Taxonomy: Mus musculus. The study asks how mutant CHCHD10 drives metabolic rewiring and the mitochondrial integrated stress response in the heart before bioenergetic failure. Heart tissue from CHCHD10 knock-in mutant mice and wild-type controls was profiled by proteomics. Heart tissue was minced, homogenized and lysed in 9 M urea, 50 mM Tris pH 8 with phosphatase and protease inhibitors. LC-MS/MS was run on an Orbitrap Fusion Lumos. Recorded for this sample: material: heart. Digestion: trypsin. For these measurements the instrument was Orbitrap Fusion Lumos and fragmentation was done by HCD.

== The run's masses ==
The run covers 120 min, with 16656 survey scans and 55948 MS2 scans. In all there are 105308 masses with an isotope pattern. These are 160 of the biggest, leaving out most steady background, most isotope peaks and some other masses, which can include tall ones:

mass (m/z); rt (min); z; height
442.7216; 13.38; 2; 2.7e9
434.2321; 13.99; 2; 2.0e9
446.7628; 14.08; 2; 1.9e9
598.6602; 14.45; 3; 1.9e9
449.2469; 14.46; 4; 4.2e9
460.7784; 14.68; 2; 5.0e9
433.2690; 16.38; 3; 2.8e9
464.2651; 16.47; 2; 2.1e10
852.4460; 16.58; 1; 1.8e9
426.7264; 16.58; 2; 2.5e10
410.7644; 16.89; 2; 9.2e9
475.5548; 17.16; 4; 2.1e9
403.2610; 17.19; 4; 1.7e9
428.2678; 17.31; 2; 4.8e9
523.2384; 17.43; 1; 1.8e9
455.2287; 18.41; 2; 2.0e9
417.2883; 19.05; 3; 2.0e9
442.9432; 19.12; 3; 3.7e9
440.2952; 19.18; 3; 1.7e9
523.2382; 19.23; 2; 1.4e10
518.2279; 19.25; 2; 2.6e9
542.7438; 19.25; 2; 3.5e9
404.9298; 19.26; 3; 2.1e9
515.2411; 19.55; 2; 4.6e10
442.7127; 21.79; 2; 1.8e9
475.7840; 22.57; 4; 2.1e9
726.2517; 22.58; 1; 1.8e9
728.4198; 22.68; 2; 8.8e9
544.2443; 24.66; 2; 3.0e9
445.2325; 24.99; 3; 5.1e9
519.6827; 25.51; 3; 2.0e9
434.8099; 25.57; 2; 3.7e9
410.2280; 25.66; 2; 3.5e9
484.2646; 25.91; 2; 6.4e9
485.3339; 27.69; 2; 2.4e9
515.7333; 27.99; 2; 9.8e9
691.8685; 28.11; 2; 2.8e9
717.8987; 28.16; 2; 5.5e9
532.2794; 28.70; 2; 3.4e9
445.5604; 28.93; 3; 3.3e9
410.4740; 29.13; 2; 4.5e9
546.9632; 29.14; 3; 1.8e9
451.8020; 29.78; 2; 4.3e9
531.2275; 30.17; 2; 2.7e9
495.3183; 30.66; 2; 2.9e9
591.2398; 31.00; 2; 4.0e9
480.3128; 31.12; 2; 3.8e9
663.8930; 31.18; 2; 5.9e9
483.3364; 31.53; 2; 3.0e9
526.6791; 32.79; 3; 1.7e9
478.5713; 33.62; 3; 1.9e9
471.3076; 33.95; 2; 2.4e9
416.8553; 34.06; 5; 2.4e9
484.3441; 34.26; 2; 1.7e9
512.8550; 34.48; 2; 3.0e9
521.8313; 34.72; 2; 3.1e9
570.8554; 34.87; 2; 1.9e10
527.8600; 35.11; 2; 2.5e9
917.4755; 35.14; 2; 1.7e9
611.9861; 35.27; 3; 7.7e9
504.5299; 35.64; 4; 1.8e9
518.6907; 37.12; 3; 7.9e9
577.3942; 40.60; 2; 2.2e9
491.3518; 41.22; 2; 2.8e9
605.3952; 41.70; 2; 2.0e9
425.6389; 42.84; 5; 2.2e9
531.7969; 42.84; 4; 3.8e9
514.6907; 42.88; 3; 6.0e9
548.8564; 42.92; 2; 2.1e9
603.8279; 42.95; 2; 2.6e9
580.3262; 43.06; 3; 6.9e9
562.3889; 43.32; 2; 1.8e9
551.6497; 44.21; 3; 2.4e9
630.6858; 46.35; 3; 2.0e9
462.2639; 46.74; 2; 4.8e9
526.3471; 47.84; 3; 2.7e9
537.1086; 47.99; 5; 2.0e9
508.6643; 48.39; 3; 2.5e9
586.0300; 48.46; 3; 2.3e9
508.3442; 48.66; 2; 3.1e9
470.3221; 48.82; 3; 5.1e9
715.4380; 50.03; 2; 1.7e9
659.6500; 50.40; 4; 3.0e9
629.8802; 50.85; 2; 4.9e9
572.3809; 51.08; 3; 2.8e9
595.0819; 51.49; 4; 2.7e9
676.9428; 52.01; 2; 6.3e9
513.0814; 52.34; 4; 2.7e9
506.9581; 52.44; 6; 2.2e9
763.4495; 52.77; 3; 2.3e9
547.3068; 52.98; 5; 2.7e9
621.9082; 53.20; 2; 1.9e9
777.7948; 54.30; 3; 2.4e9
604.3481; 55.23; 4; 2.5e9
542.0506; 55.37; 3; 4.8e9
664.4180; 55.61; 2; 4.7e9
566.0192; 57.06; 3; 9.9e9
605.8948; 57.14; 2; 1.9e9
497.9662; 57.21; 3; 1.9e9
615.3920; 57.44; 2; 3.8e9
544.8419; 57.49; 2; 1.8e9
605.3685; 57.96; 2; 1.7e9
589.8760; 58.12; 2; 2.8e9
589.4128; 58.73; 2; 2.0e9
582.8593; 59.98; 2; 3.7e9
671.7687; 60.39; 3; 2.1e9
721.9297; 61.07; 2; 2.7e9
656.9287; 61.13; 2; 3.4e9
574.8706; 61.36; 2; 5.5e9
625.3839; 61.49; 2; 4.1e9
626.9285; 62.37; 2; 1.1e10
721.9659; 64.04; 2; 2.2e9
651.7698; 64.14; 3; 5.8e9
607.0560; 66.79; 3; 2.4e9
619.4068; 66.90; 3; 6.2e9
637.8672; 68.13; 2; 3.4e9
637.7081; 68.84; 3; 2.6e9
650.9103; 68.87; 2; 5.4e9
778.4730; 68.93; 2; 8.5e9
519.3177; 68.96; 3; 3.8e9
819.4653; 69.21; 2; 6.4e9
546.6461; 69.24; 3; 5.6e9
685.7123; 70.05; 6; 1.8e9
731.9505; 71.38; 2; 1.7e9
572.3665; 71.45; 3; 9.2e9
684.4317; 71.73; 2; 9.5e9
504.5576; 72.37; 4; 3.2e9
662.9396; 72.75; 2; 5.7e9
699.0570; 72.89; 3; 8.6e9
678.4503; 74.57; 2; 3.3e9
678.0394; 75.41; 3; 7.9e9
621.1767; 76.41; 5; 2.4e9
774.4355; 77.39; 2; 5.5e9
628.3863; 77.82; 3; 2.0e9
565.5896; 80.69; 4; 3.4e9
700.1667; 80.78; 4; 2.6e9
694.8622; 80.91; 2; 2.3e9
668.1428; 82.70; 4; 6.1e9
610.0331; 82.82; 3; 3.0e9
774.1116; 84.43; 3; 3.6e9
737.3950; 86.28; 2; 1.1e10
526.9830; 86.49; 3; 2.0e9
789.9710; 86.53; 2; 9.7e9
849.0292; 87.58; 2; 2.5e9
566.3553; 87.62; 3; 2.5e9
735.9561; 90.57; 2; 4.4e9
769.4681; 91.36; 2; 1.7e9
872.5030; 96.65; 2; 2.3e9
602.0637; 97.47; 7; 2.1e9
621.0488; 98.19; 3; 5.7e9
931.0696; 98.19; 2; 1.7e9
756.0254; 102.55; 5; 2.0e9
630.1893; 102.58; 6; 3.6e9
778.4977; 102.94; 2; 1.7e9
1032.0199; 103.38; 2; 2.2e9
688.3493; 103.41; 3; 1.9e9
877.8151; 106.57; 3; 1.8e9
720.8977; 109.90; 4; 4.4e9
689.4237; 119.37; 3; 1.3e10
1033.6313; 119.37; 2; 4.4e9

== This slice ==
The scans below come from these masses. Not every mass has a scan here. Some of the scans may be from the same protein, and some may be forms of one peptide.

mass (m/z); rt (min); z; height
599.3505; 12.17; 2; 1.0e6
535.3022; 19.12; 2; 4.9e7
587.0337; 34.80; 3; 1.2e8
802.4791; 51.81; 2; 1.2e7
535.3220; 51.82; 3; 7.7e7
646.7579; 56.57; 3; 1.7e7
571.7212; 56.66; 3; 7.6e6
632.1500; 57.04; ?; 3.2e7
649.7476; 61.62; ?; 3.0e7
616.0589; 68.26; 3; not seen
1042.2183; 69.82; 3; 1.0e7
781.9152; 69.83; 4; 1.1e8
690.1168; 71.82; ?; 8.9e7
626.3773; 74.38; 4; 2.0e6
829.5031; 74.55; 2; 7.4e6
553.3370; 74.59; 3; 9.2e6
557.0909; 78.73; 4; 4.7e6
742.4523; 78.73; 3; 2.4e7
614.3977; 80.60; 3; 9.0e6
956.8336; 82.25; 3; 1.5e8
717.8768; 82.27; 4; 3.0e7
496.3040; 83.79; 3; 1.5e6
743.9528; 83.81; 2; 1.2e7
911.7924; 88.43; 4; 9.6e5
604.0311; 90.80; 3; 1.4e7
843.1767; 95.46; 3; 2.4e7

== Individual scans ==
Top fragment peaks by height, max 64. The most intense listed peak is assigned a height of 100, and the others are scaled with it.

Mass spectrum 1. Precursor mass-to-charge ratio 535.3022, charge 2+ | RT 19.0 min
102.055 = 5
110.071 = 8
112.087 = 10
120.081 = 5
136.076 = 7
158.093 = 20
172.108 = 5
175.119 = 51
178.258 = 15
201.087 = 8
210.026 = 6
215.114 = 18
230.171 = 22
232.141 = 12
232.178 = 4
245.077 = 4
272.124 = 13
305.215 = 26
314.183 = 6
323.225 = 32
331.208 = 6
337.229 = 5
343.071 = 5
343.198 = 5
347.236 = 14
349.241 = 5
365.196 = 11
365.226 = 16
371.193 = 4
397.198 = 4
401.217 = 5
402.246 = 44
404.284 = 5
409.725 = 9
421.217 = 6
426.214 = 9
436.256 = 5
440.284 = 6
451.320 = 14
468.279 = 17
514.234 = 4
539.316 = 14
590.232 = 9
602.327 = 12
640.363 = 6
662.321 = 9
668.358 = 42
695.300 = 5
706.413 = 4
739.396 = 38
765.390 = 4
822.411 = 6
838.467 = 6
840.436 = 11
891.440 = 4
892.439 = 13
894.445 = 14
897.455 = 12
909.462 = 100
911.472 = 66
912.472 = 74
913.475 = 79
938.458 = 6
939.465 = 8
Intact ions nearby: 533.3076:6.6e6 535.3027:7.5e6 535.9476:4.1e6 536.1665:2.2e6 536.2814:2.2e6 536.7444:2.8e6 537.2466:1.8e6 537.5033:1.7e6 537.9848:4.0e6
Labelled peaks: 175.119: y1; 232.141: y2; 331.208: y3; 402.246: y4; 602.327: y6; 468.279: b1; 539.316: b2; 668.358: b3; 739.396: b4; 838.467: b5; 158.093: y1-NH3; 215.114: y2-NH3; 314.183: y3-NH3; 440.284: a1; 640.363: a3; 272.124: internal-AEA; 371.193: internal-AEAV; 102.055: Imm-E; 112.087: Imm-R-NH3; 136.076: Imm-Y; 305.215: whole tag
Peptide call: [TMTpro]-YAEAVGR
Probability correct: 0.99
From: Phosphoglycerate kinase 1 (Pgk1, P09411)

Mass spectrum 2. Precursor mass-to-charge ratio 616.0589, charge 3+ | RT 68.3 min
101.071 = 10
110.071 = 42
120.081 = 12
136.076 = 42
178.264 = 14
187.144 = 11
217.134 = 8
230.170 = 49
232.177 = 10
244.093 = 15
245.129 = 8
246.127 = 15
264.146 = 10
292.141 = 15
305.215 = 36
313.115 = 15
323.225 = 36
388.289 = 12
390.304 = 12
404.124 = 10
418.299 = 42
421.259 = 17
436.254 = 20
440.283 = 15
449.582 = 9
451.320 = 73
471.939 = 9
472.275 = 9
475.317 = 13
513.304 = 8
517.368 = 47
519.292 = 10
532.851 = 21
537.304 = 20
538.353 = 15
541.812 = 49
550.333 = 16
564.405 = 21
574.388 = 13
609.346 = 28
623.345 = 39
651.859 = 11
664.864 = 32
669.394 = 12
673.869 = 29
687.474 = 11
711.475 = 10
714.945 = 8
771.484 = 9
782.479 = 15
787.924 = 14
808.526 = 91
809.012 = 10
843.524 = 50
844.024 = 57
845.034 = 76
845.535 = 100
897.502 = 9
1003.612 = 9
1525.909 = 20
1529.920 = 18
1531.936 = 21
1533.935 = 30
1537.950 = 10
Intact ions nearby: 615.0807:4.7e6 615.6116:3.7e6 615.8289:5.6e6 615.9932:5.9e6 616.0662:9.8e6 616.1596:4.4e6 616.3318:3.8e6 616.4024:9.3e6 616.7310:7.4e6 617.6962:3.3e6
Labelled peaks: 451.320: y1; 538.353: y2; 669.394: y3; 782.479: y4; 897.502: y5; 714.945: y7^2; 418.299: b1; 517.368: b2; 532.851: b4^2; 390.304: a1; 305.215: whole tag
Peptide call: [TMTpro]-IVK[TMTpro]DLMSK[TMTpro]
Probability correct: 0.99
From: Phosphoglycerate kinase 1 (Pgk1, P09411)

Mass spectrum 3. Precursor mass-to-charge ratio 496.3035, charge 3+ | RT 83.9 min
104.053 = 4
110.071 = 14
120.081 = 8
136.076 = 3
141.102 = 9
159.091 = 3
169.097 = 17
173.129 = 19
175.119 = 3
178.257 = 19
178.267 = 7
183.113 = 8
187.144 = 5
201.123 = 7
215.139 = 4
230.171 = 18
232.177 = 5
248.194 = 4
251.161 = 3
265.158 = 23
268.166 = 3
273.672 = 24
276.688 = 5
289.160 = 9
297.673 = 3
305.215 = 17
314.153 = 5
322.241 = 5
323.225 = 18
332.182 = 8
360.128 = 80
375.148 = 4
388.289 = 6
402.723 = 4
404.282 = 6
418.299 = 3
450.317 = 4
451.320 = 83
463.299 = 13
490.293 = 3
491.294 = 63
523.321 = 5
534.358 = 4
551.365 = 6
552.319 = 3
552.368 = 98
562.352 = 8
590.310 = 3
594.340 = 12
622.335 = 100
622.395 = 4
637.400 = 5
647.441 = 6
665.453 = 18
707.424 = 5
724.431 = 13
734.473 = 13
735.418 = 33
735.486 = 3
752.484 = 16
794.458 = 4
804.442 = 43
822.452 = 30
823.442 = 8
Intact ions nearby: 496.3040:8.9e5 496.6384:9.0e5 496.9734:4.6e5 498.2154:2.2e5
Labelled peaks: 451.320: y1; 552.368: y2; 276.688: y2^2; 665.453: y3; 752.484: y4; 491.294: b1; 622.335: b2; 735.418: b3; 822.452: b4; 534.358: y2-H2O; 647.441: y3-H2O; 734.473: y4-H2O; 804.442: b4-H2O; 463.299: a1; 594.340: a2; 707.424: a3; 794.458: a4; 173.129: internal-LS-CO; 183.113: internal-LS-H2O; 187.144: internal-LT-CO; 201.123: internal-LS; 215.139: internal-LT; 104.053: Imm-M; 159.091: Imm-W; 305.215: whole tag
Peptide call: [TMTpro]-WMLSLTK[TMTpro]
Probability correct: 0.99
From: 2',3'-cyclic-nucleotide 3'-phosphodiesterase (Cnp, P16330)

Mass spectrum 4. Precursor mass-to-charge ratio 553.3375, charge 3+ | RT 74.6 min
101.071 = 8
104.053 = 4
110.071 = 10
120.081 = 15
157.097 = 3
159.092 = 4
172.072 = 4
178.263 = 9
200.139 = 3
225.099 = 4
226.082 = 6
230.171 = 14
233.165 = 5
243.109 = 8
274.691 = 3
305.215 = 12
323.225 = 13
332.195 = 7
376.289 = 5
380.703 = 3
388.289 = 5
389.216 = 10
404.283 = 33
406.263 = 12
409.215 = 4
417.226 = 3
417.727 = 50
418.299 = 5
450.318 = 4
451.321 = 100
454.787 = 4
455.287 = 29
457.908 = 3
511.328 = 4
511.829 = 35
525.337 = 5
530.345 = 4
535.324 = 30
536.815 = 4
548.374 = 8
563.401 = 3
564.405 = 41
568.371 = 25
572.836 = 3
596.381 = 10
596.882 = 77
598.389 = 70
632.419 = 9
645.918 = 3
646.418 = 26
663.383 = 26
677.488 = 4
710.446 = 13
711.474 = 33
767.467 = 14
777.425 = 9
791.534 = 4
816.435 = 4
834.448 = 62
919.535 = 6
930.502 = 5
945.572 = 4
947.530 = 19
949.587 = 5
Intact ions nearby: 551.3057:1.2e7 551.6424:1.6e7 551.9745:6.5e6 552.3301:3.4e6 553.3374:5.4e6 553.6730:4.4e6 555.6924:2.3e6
Labelled peaks: 451.321: y1; 598.389: y2; 711.474: y3; 404.283: b1; 535.324: b2; 663.383: b3; 777.425: b4; 834.448: b5; 947.530: b6; 816.435: b5-H2O; 930.502: b6-NH3; 376.289: a1; 919.535: a6; 172.072: internal-NG; 243.109: internal-QN; 101.071: Imm-Q; 104.053: Imm-M; 120.081: Imm-F; 305.215: whole tag
Peptide call: [TMTpro]-VMQNGLLFK[TMTpro]
Probability correct: 0.99
From: Glycerol-3-phosphate dehydrogenase 1-like protein (Gpd1l, Q3ULJ0)

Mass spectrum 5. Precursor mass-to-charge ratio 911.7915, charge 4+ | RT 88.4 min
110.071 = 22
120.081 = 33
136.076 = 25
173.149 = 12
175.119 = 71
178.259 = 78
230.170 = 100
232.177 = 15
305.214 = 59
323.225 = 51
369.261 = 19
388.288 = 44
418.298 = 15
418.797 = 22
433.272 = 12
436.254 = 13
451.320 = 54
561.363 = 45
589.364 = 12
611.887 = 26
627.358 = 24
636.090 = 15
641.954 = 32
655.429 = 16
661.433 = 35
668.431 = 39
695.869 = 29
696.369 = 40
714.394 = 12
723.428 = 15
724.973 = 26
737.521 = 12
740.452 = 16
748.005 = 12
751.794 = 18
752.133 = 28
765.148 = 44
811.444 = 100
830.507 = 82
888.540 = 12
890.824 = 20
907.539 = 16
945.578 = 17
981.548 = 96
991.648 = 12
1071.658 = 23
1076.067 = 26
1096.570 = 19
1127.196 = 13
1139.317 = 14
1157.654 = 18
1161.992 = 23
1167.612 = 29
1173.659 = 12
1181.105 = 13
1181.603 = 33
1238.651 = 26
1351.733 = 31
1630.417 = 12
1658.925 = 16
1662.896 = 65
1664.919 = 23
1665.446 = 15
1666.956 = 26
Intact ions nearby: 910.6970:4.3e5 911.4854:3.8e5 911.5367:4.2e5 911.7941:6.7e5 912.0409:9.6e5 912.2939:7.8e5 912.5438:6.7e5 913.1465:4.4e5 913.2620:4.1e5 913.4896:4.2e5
Labelled peaks: 175.119: y1; 627.358: y5; 714.394: y6; 811.444: y7; 981.548: y9; 1096.570: y10; 1167.612: y11; 1238.651: y12; 1351.733: y13; 1662.896: y16; 737.521: b1; 369.261: b1^2; 418.797: b2^2; 561.363: b5^2; 611.887: b6^2; 668.431: b7^2; 724.973: b8^2; 991.648: b10^2; 661.433: b10^3; 765.148: b13^3; 888.540: b17^3; 305.214: whole tag
Peptide call: [TMTpro]-K[TMTpro]VLGDTLLTK[TMTpro]PVDIAADGLPSPNQLR
Probability correct: 0.90
From: 1-phosphatidylinositol 4,5-bisphosphate phosphodiesterase gamma-1 (Plcg1, Q62077)

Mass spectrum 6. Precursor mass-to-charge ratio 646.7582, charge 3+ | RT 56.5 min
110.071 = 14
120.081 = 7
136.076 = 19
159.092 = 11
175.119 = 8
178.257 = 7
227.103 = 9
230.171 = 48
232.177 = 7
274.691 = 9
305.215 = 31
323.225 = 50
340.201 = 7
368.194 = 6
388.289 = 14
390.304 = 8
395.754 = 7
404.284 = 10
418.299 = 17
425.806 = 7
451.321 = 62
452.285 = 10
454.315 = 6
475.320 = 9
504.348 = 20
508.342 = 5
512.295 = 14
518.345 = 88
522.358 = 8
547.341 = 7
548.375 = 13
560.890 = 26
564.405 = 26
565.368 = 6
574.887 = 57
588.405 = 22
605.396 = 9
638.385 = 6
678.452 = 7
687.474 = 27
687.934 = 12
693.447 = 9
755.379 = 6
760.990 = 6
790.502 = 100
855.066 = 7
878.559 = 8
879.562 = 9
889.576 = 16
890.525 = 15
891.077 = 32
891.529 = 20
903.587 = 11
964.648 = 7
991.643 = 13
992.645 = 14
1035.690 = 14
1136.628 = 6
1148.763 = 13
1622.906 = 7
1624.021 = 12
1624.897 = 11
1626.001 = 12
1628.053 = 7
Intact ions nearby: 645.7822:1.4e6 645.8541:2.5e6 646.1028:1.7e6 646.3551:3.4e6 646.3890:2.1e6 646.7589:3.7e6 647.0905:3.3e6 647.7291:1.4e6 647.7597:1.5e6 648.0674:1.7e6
Labelled peaks: 451.321: y1; 564.405: y2; 693.447: y3; 790.502: y4; 395.754: y4^2; 903.587: y5; 760.990: y8^2; 418.299: b1; 425.806: b2^2; 454.315: b3^2; 1035.690: b4; 518.345: b4^2; 1148.763: b5; 574.887: b5^2; 687.934: b7^2; 390.304: a1; 227.103: internal-PE; 305.215: whole tag
Peptide call: [TMTpro]-LK[TMTpro]GQIPEIK[TMTpro]
Probability correct: 0.99
From: Prefoldin subunit 3 (Vbp1, P61759)

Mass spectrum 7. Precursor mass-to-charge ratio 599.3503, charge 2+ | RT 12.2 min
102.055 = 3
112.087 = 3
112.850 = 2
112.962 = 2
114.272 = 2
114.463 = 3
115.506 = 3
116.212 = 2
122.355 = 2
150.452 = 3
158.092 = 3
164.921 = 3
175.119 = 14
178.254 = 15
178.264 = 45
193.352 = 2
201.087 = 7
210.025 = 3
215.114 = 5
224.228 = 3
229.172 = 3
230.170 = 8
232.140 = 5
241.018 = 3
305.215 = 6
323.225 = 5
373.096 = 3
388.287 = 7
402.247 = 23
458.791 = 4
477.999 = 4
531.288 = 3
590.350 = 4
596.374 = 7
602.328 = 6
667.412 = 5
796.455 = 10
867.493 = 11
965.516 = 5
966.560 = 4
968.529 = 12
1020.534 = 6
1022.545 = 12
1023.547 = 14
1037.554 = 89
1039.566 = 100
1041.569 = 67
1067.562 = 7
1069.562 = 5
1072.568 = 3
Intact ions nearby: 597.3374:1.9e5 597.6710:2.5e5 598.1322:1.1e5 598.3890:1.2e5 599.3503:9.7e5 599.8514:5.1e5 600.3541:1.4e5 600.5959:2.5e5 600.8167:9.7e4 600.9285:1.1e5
Relative to scan 1, this peptide measures about 128.10 Da heavier. Shared peaks include scan 1's y1, y2, y4 and y6. Shifted by that mass: that scan's b1 to 596.374 (b2 here), b2 to 667.412 (b3 here), b3 to 796.455 (b4 here), b4 to 867.493 (b5 here), b5 to 966.560 (b6 here).
Labelled peaks: 175.119: y1; 232.140: y2; 402.247: y4; 531.288: y5; 602.328: y6; 596.374: b2; 667.412: b3; 796.455: b4; 867.493: b5; 966.560: b6; 158.092: y1-NH3; 215.114: y2-NH3; 590.350: precursor-H2O^2; 102.055: Imm-E; 112.087: Imm-R-NH3; 305.215: whole tag
Peptide call: K[TMTpro]YAEAVGR
Probability correct: 0.65
Lower-ranked matches: [TMTpro]-KYAEAVGR, 0.20; other, 0.15
Positional isomers that this scan does not fully resolve.
From: Phosphoglycerate kinase 1 (Pgk1, P09411)

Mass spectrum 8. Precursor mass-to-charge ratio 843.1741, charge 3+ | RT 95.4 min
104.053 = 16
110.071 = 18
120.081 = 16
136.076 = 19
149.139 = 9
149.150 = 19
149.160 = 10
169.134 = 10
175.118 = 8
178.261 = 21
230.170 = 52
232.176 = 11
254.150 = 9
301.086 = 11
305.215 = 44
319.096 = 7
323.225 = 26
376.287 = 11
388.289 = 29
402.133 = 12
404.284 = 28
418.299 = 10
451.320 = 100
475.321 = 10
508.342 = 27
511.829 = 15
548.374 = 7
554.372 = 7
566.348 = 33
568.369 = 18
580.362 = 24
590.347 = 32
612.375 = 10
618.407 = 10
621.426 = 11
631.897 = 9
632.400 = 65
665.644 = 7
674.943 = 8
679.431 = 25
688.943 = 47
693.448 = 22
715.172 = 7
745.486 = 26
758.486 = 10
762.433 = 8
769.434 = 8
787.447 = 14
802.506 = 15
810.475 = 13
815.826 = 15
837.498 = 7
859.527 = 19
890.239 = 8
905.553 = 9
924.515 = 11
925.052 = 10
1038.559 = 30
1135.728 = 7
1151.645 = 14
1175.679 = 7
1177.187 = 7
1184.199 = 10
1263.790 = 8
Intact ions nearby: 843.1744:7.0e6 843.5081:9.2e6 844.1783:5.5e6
Labelled peaks: 451.320: y1; 566.348: y2; 679.431: y3; 810.475: y4; 924.515: y5; 1038.559: y6; 1151.645: y7; 404.284: b1; 475.321: b2; 590.347: b3; 511.829: b4^2; 1135.728: b5; 568.369: b5^2; 1263.790: b6; 632.400: b6^2; 688.943: b7^2; 745.486: b8^2; 802.506: b9^2; 859.527: b10^2; 925.052: b11^2; 376.287: a1; 837.498: precursor-NH3^3; 104.053: Imm-M; 305.215: whole tag
Peptide call: [TMTpro]-VADK[TMTpro]IQLINNMLDK[TMTpro]
Probability correct: 0.99
From: Phosphoglycerate kinase 1 (Pgk1, P09411)

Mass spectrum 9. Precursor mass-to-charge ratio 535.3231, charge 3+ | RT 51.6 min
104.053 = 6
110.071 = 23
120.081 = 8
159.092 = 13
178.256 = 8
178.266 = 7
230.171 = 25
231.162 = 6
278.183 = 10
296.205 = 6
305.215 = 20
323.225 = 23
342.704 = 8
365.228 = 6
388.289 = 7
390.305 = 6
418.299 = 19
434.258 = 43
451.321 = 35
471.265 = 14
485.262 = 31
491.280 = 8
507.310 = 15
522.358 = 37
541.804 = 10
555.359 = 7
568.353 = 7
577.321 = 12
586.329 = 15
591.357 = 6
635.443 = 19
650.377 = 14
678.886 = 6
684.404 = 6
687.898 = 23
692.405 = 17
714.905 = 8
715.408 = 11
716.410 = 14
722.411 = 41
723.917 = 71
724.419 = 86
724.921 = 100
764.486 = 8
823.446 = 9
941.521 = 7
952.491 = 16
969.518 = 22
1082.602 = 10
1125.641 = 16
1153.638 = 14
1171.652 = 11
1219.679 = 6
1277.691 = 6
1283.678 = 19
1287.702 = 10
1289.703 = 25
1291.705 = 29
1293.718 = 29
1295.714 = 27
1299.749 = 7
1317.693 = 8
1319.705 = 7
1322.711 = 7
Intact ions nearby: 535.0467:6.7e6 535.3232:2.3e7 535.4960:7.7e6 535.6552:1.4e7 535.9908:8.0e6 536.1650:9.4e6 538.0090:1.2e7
Labelled peaks: 451.321: y1; 522.358: y2; 635.443: y3; 764.486: y4; 231.162: b1^2; 969.518: b5; 485.262: b5^2; 1082.602: b6; 541.804: b6^2; 1153.638: b7; 577.321: b7^2; 1125.641: y7-H2O; 591.357: b2-NH3; 692.405: b3-NH3; 823.446: b4-NH3; 952.491: b5-NH3; 941.521: a5; 104.053: Imm-M; 120.081: Imm-F; 305.215: whole tag
Peptide call: [TMTpro]-RFTMELAK[TMTpro]
Probability correct: 0.99
From: Glutamate dehydrogenase 1, mitochondrial (Glud1, P26443)

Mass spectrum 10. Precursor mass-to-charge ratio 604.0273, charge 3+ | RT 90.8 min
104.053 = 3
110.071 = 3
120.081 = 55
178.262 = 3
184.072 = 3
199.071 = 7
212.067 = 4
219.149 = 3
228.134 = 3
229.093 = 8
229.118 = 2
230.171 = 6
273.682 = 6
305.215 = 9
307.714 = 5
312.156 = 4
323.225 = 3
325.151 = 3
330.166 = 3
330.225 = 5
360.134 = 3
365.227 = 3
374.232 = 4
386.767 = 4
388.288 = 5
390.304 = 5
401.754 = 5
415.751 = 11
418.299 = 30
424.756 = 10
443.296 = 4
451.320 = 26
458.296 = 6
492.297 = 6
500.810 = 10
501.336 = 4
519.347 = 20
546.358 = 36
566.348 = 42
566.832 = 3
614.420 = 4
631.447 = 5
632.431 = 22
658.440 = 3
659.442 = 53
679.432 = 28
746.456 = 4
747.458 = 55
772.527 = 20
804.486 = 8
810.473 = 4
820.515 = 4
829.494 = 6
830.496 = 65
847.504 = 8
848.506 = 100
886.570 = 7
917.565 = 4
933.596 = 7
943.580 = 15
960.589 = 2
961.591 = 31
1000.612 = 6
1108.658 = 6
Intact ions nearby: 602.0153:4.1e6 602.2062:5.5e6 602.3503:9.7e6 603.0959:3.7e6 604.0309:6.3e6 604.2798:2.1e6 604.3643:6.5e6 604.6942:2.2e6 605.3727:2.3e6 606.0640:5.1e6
Compared with scan 8, this peptide measures about 717.44 Da lighter. The peaks in common include that scan's y1, y2, y3 and y4. Shifted by that mass: that scan's b5 to 418.299 (b1 here), b6 to 546.358 (b2 here).
Labelled peaks: 451.320: y1; 566.348: y2; 679.432: y3; 810.473: y4; 418.299: b1; 546.358: b2; 659.442: b3; 772.527: b4; 886.570: b5; 1000.612: b6; 390.304: a1; 631.447: a3; 360.134: internal-NNM; 104.053: Imm-M; 305.215: whole tag
Peptide call: [TMTpro]-IQLINNMLDK[TMTpro]
Probability correct: 0.90
From: Phosphoglycerate kinase 1 (Pgk1, P09411)

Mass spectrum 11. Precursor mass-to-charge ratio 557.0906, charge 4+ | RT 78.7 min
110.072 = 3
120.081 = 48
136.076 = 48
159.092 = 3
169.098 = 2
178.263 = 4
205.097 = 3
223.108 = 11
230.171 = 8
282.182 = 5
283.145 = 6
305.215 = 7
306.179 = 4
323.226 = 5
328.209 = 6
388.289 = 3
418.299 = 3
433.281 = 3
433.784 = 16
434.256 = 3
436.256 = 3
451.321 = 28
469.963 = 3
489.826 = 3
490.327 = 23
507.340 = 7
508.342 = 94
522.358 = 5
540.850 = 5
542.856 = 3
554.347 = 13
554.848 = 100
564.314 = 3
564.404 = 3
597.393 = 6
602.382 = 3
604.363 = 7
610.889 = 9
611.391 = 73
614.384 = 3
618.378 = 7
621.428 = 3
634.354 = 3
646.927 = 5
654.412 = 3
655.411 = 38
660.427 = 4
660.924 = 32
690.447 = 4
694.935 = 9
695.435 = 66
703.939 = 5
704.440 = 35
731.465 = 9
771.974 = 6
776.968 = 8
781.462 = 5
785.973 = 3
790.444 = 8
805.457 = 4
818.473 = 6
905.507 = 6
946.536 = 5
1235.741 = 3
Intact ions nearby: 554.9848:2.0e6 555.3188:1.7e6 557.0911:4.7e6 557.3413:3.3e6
Labelled peaks: 451.321: y1; 508.342: y2; 655.411: y3; 328.209: y3^2; 818.473: y4; 905.507: y5; 434.256: b1; 433.784: b2^2; 490.327: b3^2; 554.848: b4^2; 611.391: b5^2; 660.924: b6^2; 704.440: b7^2; 785.973: b8^2; 602.382: b5-H2O^2; 695.435: b7-H2O^2; 776.968: b8-H2O^2; 205.097: internal-FG; 120.081: Imm-F; 136.076: Imm-Y; 305.215: whole tag
Peptide call: [TMTpro]-EK[TMTpro]LELVSYFGK[TMTpro]
Probability correct: 0.99
From: 2',3'-cyclic-nucleotide 3'-phosphodiesterase (Cnp, P16330)
Apparently also in the isolation window: [TMTpro]-LGEWVGLC[Carbamidomethyl]K[TMTpro] (3+), giving 604.363: b3; 781.462: y4; 790.444: b4; 946.536: b6

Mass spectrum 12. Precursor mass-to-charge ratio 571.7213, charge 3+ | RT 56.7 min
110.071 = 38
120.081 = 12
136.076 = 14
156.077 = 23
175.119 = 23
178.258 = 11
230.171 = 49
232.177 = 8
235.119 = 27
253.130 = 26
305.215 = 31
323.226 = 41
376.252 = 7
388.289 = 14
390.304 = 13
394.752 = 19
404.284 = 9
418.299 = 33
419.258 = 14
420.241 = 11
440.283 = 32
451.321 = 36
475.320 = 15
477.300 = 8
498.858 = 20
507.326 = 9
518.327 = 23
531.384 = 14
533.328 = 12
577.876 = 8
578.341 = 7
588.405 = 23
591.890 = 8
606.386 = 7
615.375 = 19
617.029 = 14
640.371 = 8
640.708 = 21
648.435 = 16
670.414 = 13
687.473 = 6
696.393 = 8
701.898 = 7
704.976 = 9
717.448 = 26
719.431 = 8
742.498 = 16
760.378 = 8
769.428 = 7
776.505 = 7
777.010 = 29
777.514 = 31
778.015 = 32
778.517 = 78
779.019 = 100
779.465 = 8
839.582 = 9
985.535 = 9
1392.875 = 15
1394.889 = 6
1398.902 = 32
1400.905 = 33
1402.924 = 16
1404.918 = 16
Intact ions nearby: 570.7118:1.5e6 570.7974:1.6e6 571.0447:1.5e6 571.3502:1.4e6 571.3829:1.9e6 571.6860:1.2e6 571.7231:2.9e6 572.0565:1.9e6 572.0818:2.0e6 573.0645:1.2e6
Labelled peaks: 451.321: y1; 498.858: y3^2; 591.890: y5^2; 648.435: y6^2; 418.299: b1; 531.384: b2; 717.448: b4; 390.304: a1; 305.215: whole tag
Peptide call: [TMTpro]-IIADIK[TMTpro]K[TMTpro]
Probability correct: 0.85
Lower-ranked matches: other, 0.15
From: Charged multivesicular body protein 2a (Chmp2a, Q9DB34)

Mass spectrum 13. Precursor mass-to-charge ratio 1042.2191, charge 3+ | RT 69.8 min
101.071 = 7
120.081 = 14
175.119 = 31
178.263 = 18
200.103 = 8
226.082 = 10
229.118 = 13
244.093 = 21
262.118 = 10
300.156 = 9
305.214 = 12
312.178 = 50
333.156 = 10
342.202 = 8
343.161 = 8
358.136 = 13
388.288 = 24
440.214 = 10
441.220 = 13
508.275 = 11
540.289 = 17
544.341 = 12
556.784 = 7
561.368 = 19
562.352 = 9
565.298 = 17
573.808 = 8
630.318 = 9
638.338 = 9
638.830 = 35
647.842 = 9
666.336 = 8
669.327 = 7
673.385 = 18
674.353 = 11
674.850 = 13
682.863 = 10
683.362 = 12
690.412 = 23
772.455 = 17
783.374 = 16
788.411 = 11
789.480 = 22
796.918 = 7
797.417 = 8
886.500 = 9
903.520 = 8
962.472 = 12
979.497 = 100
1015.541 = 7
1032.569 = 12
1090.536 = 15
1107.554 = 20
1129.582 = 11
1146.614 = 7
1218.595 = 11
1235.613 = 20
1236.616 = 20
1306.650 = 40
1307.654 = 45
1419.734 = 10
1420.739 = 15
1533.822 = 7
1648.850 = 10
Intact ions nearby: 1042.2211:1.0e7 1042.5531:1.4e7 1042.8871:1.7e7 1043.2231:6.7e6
Labelled peaks: 175.119: y1; 312.178: y2; 441.220: y3; 540.289: y4; 669.327: y5; 783.374: y6; 979.497: y8; 1107.554: y9; 1235.613: y10; 1306.650: y11; 1419.734: y12; 561.368: b2; 690.412: b3; 789.480: b4; 903.520: b5; 1032.569: b6; 1146.614: b7; 573.808: b7^2; 682.863: b9^2; 796.918: b11^2; 962.472: y8-NH3; 1090.536: y9-NH3; 1218.595: y10-NH3; 544.341: b2-NH3; 673.385: b3-NH3; 772.455: b4-NH3; 886.500: b5-NH3; 1015.541: b6-NH3; 508.275: b6-NH3^2; 1129.582: b7-NH3; 565.298: b7-NH3^2; 638.338: b8-H2O^2; 638.830: b8-NH3^2; 674.353: b9-NH3^2; 101.071: a1; 200.103: internal-AQ; 226.082: internal-NE-H2O; 229.118: internal-EV; 244.093: internal-NE; 262.118: internal-NF; 300.156: internal-AID; 333.156: internal-NFA; 342.202: internal-IDL; 343.161: internal-EVN; 358.136: internal-NEN; 440.214: internal-PVNE; 562.352: internal-K[TMTpro]E; 120.081: Imm-F; 305.214: whole tag; 674.850: b9-NH3^2+i; 683.362: b9^2+i; 797.417: b11^2+i; 1236.616: y10+i; 1307.654: y11+i; 1420.739: y12+i
Peptide call: QK[TMTpro]EVNENFAIDLIAQQPVNEVEHR
Probability correct: 0.99
From: NADH dehydrogenase [ubiquinone] iron-sulfur protein 6, mitochondrial (Ndufs6, P52503)

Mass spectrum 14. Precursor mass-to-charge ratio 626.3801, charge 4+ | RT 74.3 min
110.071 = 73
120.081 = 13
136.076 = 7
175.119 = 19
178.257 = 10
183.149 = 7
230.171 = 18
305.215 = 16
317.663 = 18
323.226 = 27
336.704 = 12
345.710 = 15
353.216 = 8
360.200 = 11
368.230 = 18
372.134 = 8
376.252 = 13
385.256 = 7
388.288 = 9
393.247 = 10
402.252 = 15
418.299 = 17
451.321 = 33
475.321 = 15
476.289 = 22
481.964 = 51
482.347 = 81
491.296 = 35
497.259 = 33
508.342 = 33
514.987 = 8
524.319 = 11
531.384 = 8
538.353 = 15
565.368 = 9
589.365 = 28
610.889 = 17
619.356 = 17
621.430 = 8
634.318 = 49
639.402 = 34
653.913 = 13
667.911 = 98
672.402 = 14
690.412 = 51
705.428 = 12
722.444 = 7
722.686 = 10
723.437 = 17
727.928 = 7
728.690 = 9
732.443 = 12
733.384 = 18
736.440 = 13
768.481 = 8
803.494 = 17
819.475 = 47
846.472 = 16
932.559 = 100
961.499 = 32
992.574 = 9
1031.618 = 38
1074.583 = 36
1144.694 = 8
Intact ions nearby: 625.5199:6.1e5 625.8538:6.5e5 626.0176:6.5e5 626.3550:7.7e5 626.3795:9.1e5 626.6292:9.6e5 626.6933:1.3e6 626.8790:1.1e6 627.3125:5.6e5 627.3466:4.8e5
Labelled peaks: 175.119: y1; 385.256: y3; 619.356: y5; 732.443: y6; 819.475: y7; 932.559: y8; 1031.618: y9; 418.299: b1; 531.384: b2; 482.347: b3^2; 610.889: b5^2; 667.911: b6^2; 736.440: b7^2; 491.296: b7^3; 524.319: b8^3; 368.230: y3-NH3; 727.928: b7-NH3^2; 372.134: internal-PC[Carbamidomethyl]N; 110.071: Imm-H; 120.081: Imm-F; 305.215: whole tag
Peptide call: [TMTpro]-IIK[TMTpro]PC[Carbamidomethyl]NHVLSLSFPIR
Probability correct: 0.99
From: Glutamate dehydrogenase 1, mitochondrial (Glud1, P26443)

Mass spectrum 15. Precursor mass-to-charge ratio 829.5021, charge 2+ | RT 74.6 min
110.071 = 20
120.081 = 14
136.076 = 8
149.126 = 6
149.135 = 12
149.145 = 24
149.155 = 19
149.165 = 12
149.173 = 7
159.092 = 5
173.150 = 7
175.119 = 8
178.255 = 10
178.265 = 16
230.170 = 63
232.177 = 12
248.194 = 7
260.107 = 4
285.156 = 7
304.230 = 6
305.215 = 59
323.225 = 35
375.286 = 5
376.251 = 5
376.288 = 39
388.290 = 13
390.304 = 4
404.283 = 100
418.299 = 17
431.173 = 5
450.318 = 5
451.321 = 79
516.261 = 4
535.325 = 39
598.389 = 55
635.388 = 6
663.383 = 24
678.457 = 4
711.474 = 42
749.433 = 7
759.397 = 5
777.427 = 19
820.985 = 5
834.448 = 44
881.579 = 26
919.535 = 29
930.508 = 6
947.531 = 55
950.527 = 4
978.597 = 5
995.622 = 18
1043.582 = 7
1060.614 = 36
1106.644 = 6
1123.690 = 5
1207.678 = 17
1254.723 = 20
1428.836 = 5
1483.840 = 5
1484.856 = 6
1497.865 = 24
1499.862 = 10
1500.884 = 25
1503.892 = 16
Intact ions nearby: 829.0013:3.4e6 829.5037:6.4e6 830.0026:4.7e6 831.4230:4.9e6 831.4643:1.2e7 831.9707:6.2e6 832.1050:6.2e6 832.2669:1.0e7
The same neutral mass as scan 4, in a different charge state and at about the same time. The peaks in common include that scan's b2, b3, b4, b5, b6, y1, y2 and y3.
Labelled peaks: 451.321: y1; 598.389: y2; 711.474: y3; 881.579: y5; 995.622: y6; 1123.690: y7; 1254.723: y8; 404.283: b1; 535.325: b2; 663.383: b3; 777.427: b4; 834.448: b5; 947.531: b6; 1060.614: b7; 1207.678: b8; 978.597: y6-NH3; 930.508: b6-NH3; 1043.582: b7-NH3; 376.288: a1; 635.388: a3; 749.433: a4; 919.535: a6; 820.985: precursor-NH3^2; 260.107: internal-MQ; 285.156: internal-NGL; 431.173: internal-MQNG; 120.081: Imm-F; 305.215: whole tag
Peptide call: [TMTpro]-VMQNGLLFK[TMTpro]
Probability correct: 0.99
From: Glycerol-3-phosphate dehydrogenase 1-like protein (Gpd1l, Q3ULJ0)

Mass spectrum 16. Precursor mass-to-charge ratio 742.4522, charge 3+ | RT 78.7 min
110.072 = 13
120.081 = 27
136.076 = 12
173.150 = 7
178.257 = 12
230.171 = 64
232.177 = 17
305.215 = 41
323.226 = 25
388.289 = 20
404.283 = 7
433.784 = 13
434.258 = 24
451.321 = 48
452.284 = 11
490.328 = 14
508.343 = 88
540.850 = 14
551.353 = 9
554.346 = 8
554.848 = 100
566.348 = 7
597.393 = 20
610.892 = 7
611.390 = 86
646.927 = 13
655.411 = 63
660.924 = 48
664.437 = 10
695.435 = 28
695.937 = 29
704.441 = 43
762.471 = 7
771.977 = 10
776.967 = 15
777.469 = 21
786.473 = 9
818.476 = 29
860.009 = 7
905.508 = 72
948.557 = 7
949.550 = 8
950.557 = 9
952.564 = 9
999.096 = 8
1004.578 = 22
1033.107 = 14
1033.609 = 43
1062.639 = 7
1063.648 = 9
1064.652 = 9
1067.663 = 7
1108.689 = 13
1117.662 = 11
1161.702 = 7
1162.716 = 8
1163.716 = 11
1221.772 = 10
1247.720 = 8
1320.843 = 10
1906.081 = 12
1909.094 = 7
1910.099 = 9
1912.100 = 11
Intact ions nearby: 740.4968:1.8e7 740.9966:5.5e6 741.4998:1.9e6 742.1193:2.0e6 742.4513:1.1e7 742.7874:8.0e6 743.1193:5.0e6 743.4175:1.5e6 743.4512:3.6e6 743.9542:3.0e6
Same neutral mass as scan 11, at another charge and at about the same time. Recurring here: scan 11's b5^2, b6^2, b7^2, y1, y2, y3, y4 and y5.
Labelled peaks: 451.321: y1; 508.343: y2; 655.411: y3; 818.476: y4; 905.508: y5; 1004.578: y6; 1117.662: y7; 434.258: b1; 433.784: b2^2; 490.328: b3^2; 1108.689: b4; 554.848: b4^2; 1221.772: b5; 611.390: b5^2; 1320.843: b6; 660.924: b6^2; 704.441: b7^2; 695.435: b7-H2O^2; 776.967: b8-H2O^2; 120.081: Imm-F; 136.076: Imm-Y; 305.215: whole tag; 695.937: b7-H2O^2+i; 777.469: b8-H2O^2+i
Peptide call: [TMTpro]-EK[TMTpro]LELVSYFGK[TMTpro]
Probability correct: 0.99
From: 2',3'-cyclic-nucleotide 3'-phosphodiesterase (Cnp, P16330)

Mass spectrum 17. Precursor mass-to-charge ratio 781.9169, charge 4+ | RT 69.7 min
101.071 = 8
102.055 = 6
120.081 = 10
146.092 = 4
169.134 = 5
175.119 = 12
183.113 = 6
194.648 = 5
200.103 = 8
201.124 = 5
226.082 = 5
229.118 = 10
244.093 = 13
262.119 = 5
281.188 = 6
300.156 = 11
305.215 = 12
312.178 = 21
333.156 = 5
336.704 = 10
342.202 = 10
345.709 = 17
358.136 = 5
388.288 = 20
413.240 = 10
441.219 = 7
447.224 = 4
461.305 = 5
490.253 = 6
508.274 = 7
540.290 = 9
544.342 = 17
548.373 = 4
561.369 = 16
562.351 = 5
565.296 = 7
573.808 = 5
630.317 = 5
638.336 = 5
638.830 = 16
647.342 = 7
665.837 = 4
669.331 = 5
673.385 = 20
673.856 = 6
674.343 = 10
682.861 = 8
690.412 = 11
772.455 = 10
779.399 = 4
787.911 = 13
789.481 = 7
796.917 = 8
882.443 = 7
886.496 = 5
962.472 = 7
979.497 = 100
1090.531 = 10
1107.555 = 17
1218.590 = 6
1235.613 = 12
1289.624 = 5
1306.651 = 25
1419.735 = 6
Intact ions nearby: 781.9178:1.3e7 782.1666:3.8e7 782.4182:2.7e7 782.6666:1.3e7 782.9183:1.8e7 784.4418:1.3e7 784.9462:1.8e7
Same neutral mass as scan 13, at another charge and at about the same time. Shared peaks include scan 13's y3, y4, y5, y8, y9, y10, y11 and y12.
Labelled peaks: 175.119: y1; 312.178: y2; 441.219: y3; 540.290: y4; 669.331: y5; 882.443: y7; 979.497: y8; 490.253: y8^2; 1107.555: y9; 1235.613: y10; 1306.651: y11; 1419.735: y12; 779.399: y20^3; 561.369: b2; 281.188: b2^2; 690.412: b3; 345.709: b3^2; 789.481: b4; 573.808: b7^2; 647.342: b8^2; 682.861: b9^2; 796.917: b11^2; 962.472: y8-NH3; 1090.531: y9-NH3; 1218.590: y10-NH3; 1289.624: y11-NH3; 544.342: b2-NH3; 673.385: b3-NH3; 336.704: b3-H2O^2; 772.455: b4-NH3; 886.496: b5-NH3; 508.274: b6-NH3^2; 565.296: b7-NH3^2; 638.336: b8-H2O^2; 638.830: b8-NH3^2; 673.856: b9-H2O^2; 674.343: b9-NH3^2; 787.911: b11-H2O^2; 101.071: a1; 200.103: internal-AQ; 201.124: internal-EV-CO; 226.082: internal-NE-H2O; 229.118: internal-EV; 244.093: internal-NE; 262.119: internal-NF; 300.156: internal-AID; 333.156: internal-NFA; 342.202: internal-IDL; 358.136: internal-NEN; 413.240: internal-AIDL; 447.224: internal-FAID; 562.351: internal-K[TMTpro]E; 102.055: Imm-E; 120.081: Imm-F; 305.215: whole tag
Peptide call: QK[TMTpro]EVNENFAIDLIAQQPVNEVEHR
Probability correct: 0.99
From: NADH dehydrogenase [ubiquinone] iron-sulfur protein 6, mitochondrial (Ndufs6, P52503)

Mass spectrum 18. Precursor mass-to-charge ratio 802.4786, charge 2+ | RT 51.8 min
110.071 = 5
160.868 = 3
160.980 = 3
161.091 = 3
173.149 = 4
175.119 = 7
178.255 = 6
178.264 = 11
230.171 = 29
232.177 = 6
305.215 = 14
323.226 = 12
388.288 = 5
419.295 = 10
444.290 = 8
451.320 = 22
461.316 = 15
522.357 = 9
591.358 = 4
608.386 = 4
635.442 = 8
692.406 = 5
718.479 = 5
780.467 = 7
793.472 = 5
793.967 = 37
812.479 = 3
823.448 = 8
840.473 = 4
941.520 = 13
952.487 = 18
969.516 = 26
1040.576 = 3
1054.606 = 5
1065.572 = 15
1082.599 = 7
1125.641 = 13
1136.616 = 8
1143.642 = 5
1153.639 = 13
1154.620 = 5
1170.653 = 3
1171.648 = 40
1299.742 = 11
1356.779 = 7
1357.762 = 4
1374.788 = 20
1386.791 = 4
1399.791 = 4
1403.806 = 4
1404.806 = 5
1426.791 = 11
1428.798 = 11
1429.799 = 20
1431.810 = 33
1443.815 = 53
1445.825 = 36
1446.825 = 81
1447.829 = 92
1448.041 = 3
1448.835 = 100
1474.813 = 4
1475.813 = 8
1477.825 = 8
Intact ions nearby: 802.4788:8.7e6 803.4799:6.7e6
The same neutral mass as scan 9, in a different charge state and at about the same time. Recurring here: scan 9's b5, b6, b7, y1, y2 and y3.
Labelled peaks: 451.320: y1; 522.357: y2; 635.442: y3; 1143.642: y7; 461.316: b1; 608.386: b2; 840.473: b4; 969.516: b5; 1082.599: b6; 1153.639: b7; 1125.641: y7-H2O; 591.358: b2-NH3; 692.406: b3-NH3; 823.448: b4-NH3; 952.487: b5-NH3; 1065.572: b6-NH3; 1136.616: b7-NH3; 812.479: a4; 941.520: a5; 1054.606: a6; 793.472: precursor-H2O^2; 793.967: precursor-NH3^2; 305.215: whole tag
Peptide call: [TMTpro]-RFTMELAK[TMTpro]
Probability correct: 0.99
From: Glutamate dehydrogenase 1, mitochondrial (Glud1, P26443)

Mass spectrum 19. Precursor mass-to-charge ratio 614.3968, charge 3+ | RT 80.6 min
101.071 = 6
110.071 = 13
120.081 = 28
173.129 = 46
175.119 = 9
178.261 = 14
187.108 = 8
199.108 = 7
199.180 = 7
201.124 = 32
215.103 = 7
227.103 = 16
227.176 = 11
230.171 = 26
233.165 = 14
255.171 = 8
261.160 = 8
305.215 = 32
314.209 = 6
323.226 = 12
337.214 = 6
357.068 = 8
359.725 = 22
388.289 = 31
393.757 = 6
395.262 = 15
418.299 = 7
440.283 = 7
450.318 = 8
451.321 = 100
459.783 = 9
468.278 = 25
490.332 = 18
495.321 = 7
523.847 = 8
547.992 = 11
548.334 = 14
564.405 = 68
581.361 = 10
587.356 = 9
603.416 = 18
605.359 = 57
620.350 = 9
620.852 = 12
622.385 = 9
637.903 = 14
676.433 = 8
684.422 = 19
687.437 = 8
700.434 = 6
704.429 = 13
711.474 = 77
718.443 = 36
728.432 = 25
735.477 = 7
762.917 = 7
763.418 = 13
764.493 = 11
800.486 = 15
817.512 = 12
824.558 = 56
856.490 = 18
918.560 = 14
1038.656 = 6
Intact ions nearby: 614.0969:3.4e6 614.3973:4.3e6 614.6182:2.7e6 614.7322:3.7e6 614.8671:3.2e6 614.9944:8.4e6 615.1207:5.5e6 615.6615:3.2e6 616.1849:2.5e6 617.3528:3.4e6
Labelled peaks: 451.321: y1; 564.405: y2; 711.474: y3; 824.558: y4; 1038.656: y6; 764.493: y8^2; 201.124: b2; 314.209: b3; 918.560: b6; 459.783: b6^2; 393.757: b5-NH3^2; 173.129: a2; 603.416: internal-LGK[TMTpro]; 605.359: internal-GK[TMTpro]D; 704.429: internal-GK[TMTpro]DV; 718.443: internal-LGK[TMTpro]D; 120.081: Imm-F; 305.215: whole tag
Peptide call: SLLGK[TMTpro]DVLFLK[TMTpro]
Probability correct: 0.99
From: Phosphoglycerate kinase 1 (Pgk1, P09411)

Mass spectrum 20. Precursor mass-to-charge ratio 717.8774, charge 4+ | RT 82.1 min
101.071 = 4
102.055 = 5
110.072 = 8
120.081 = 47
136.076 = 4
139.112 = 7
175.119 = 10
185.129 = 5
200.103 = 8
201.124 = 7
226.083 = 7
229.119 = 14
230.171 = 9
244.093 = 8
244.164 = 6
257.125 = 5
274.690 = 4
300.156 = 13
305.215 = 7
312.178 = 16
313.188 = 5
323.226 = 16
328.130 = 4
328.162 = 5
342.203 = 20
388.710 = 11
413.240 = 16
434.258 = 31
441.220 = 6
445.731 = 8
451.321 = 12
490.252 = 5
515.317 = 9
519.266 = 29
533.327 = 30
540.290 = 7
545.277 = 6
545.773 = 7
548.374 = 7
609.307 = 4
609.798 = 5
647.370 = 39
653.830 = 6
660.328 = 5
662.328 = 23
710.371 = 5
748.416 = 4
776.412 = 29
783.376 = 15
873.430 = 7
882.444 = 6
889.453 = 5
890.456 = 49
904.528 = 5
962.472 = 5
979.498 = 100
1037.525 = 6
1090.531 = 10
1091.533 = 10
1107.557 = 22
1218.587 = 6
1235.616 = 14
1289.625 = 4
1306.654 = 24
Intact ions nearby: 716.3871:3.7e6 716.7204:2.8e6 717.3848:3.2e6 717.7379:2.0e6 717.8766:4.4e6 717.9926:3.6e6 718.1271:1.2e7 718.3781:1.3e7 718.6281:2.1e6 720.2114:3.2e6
Relative to scan 13, this peptide measures about 256.15 Da lighter. Shared peaks include scan 13's y2, y3, y4, y6, y8, y9, y10 and y11. Moved by the same mass: scan 13's b3 to 434.258 (b1 here), b4 to 533.327 (b2 here), b5 to 647.370 (b3 here), b6 to 776.412 (b4 here), b7 to 890.456 (b5 here).
Labelled peaks: 175.119: y1; 312.178: y2; 441.220: y3; 540.290: y4; 783.376: y6; 882.444: y7; 979.498: y8; 490.252: y8^2; 1107.557: y9; 1235.616: y10; 1306.654: y11; 653.830: y11^2; 710.371: y12^2; 434.258: b1; 533.327: b2; 647.370: b3; 776.412: b4; 890.456: b5; 1037.525: b6; 962.472: y8-NH3; 545.277: y9-H2O^2; 545.773: y9-NH3^2; 1218.587: y10-NH3; 609.307: y10-H2O^2; 609.798: y10-NH3^2; 1289.625: y11-NH3; 515.317: b2-H2O; 873.430: b5-NH3; 1091.533: b7-NH3; 748.416: a4; 185.129: internal-AI; 200.103: internal-AQ; 201.124: internal-ID-CO; 226.083: internal-NE-H2O; 229.119: internal-ID; 244.093: internal-NE; 257.125: internal-QQ; 300.156: internal-AID; 313.188: internal-IAQ; 328.162: internal-AQQ; 342.203: internal-IDL; 413.240: internal-AIDL; 101.071: Imm-Q; 102.055: Imm-E; 110.072: Imm-H; 120.081: Imm-F; 305.215: whole tag
Peptide call: [TMTpro]-EVNENFAIDLIAQQPVNEVEHR
Probability correct: 0.99
From: NADH dehydrogenase [ubiquinone] iron-sulfur protein 6, mitochondrial (Ndufs6, P52503)

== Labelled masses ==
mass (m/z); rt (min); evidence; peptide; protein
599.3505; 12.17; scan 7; K[TMTpro]YAEAVGR (site uncertain); Pgk1
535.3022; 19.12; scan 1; [TMTpro]-YAEAVGR; Pgk1
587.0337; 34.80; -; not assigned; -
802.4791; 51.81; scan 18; [TMTpro]-RFTMELAK[TMTpro]; Glud1
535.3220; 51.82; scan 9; [TMTpro]-RFTMELAK[TMTpro]; Glud1
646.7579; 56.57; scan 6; [TMTpro]-LK[TMTpro]GQIPEIK[TMTpro]; Vbp1
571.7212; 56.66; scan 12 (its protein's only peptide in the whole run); [TMTpro]-IIADIK[TMTpro]K[TMTpro]; Chmp2a (rests on one peptide)
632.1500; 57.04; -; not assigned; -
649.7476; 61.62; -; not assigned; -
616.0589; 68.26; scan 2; [TMTpro]-IVK[TMTpro]DLMSK[TMTpro]; Pgk1
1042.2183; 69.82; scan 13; QK[TMTpro]EVNENFAIDLIAQQPVNEVEHR; Ndufs6
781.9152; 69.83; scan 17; QK[TMTpro]EVNENFAIDLIAQQPVNEVEHR; Ndufs6
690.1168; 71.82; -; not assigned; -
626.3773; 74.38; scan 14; [TMTpro]-IIK[TMTpro]PC[Carbamidomethyl]NHVLSLSFPIR; Glud1
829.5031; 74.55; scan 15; [TMTpro]-VMQNGLLFK[TMTpro]; Gpd1l
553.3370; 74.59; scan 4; [TMTpro]-VMQNGLLFK[TMTpro]; Gpd1l
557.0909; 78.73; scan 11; [TMTpro]-EK[TMTpro]LELVSYFGK[TMTpro]; Cnp
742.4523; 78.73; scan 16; [TMTpro]-EK[TMTpro]LELVSYFGK[TMTpro]; Cnp
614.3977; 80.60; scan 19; SLLGK[TMTpro]DVLFLK[TMTpro]; Pgk1
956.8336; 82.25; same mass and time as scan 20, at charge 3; [TMTpro]-EVNENFAIDLIAQQPVNEVEHR; Ndufs6
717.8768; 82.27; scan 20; [TMTpro]-EVNENFAIDLIAQQPVNEVEHR; Ndufs6
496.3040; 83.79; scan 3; [TMTpro]-WMLSLTK[TMTpro]; Cnp
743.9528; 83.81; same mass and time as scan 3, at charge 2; [TMTpro]-WMLSLTK[TMTpro]; Cnp
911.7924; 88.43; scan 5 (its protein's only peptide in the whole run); [TMTpro]-K[TMTpro]VLGDTLLTK[TMTpro]PVDIAADGLPSPNQLR; Plcg1 (rests on one peptide)
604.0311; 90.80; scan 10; [TMTpro]-IQLINNMLDK[TMTpro]; Pgk1
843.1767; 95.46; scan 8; [TMTpro]-VADK[TMTpro]IQLINNMLDK[TMTpro]; Pgk1

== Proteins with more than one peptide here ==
- Scans 1, 2, 7, 8, 10 and 19: 6 peptides of Phosphoglycerate kinase 1 (Pgk1, P09411). These scans cover residues 87-97, 217-230, 265-272 and 323-330 of its 417 residues.
- Scans 3, 11 and 16: 2 peptides of 2',3'-cyclic-nucleotide 3'-phosphodiesterase (Cnp, P16330). These scans cover residues 233-243 and 379-385 of its 420 residues.
- Scans 9, 14 and 18: 2 peptides of Glutamate dehydrogenase 1, mitochondrial (Glud1, P26443). These scans cover residues 108-123 and 204-211 of its 558 residues.
- Scans 13, 17 and 20: 2 peptides of NADH dehydrogenase [ubiquinone] iron-sulfur protein 6, mitochondrial (Ndufs6, P52503). These scans cover residues 52-75 of its 116 residues.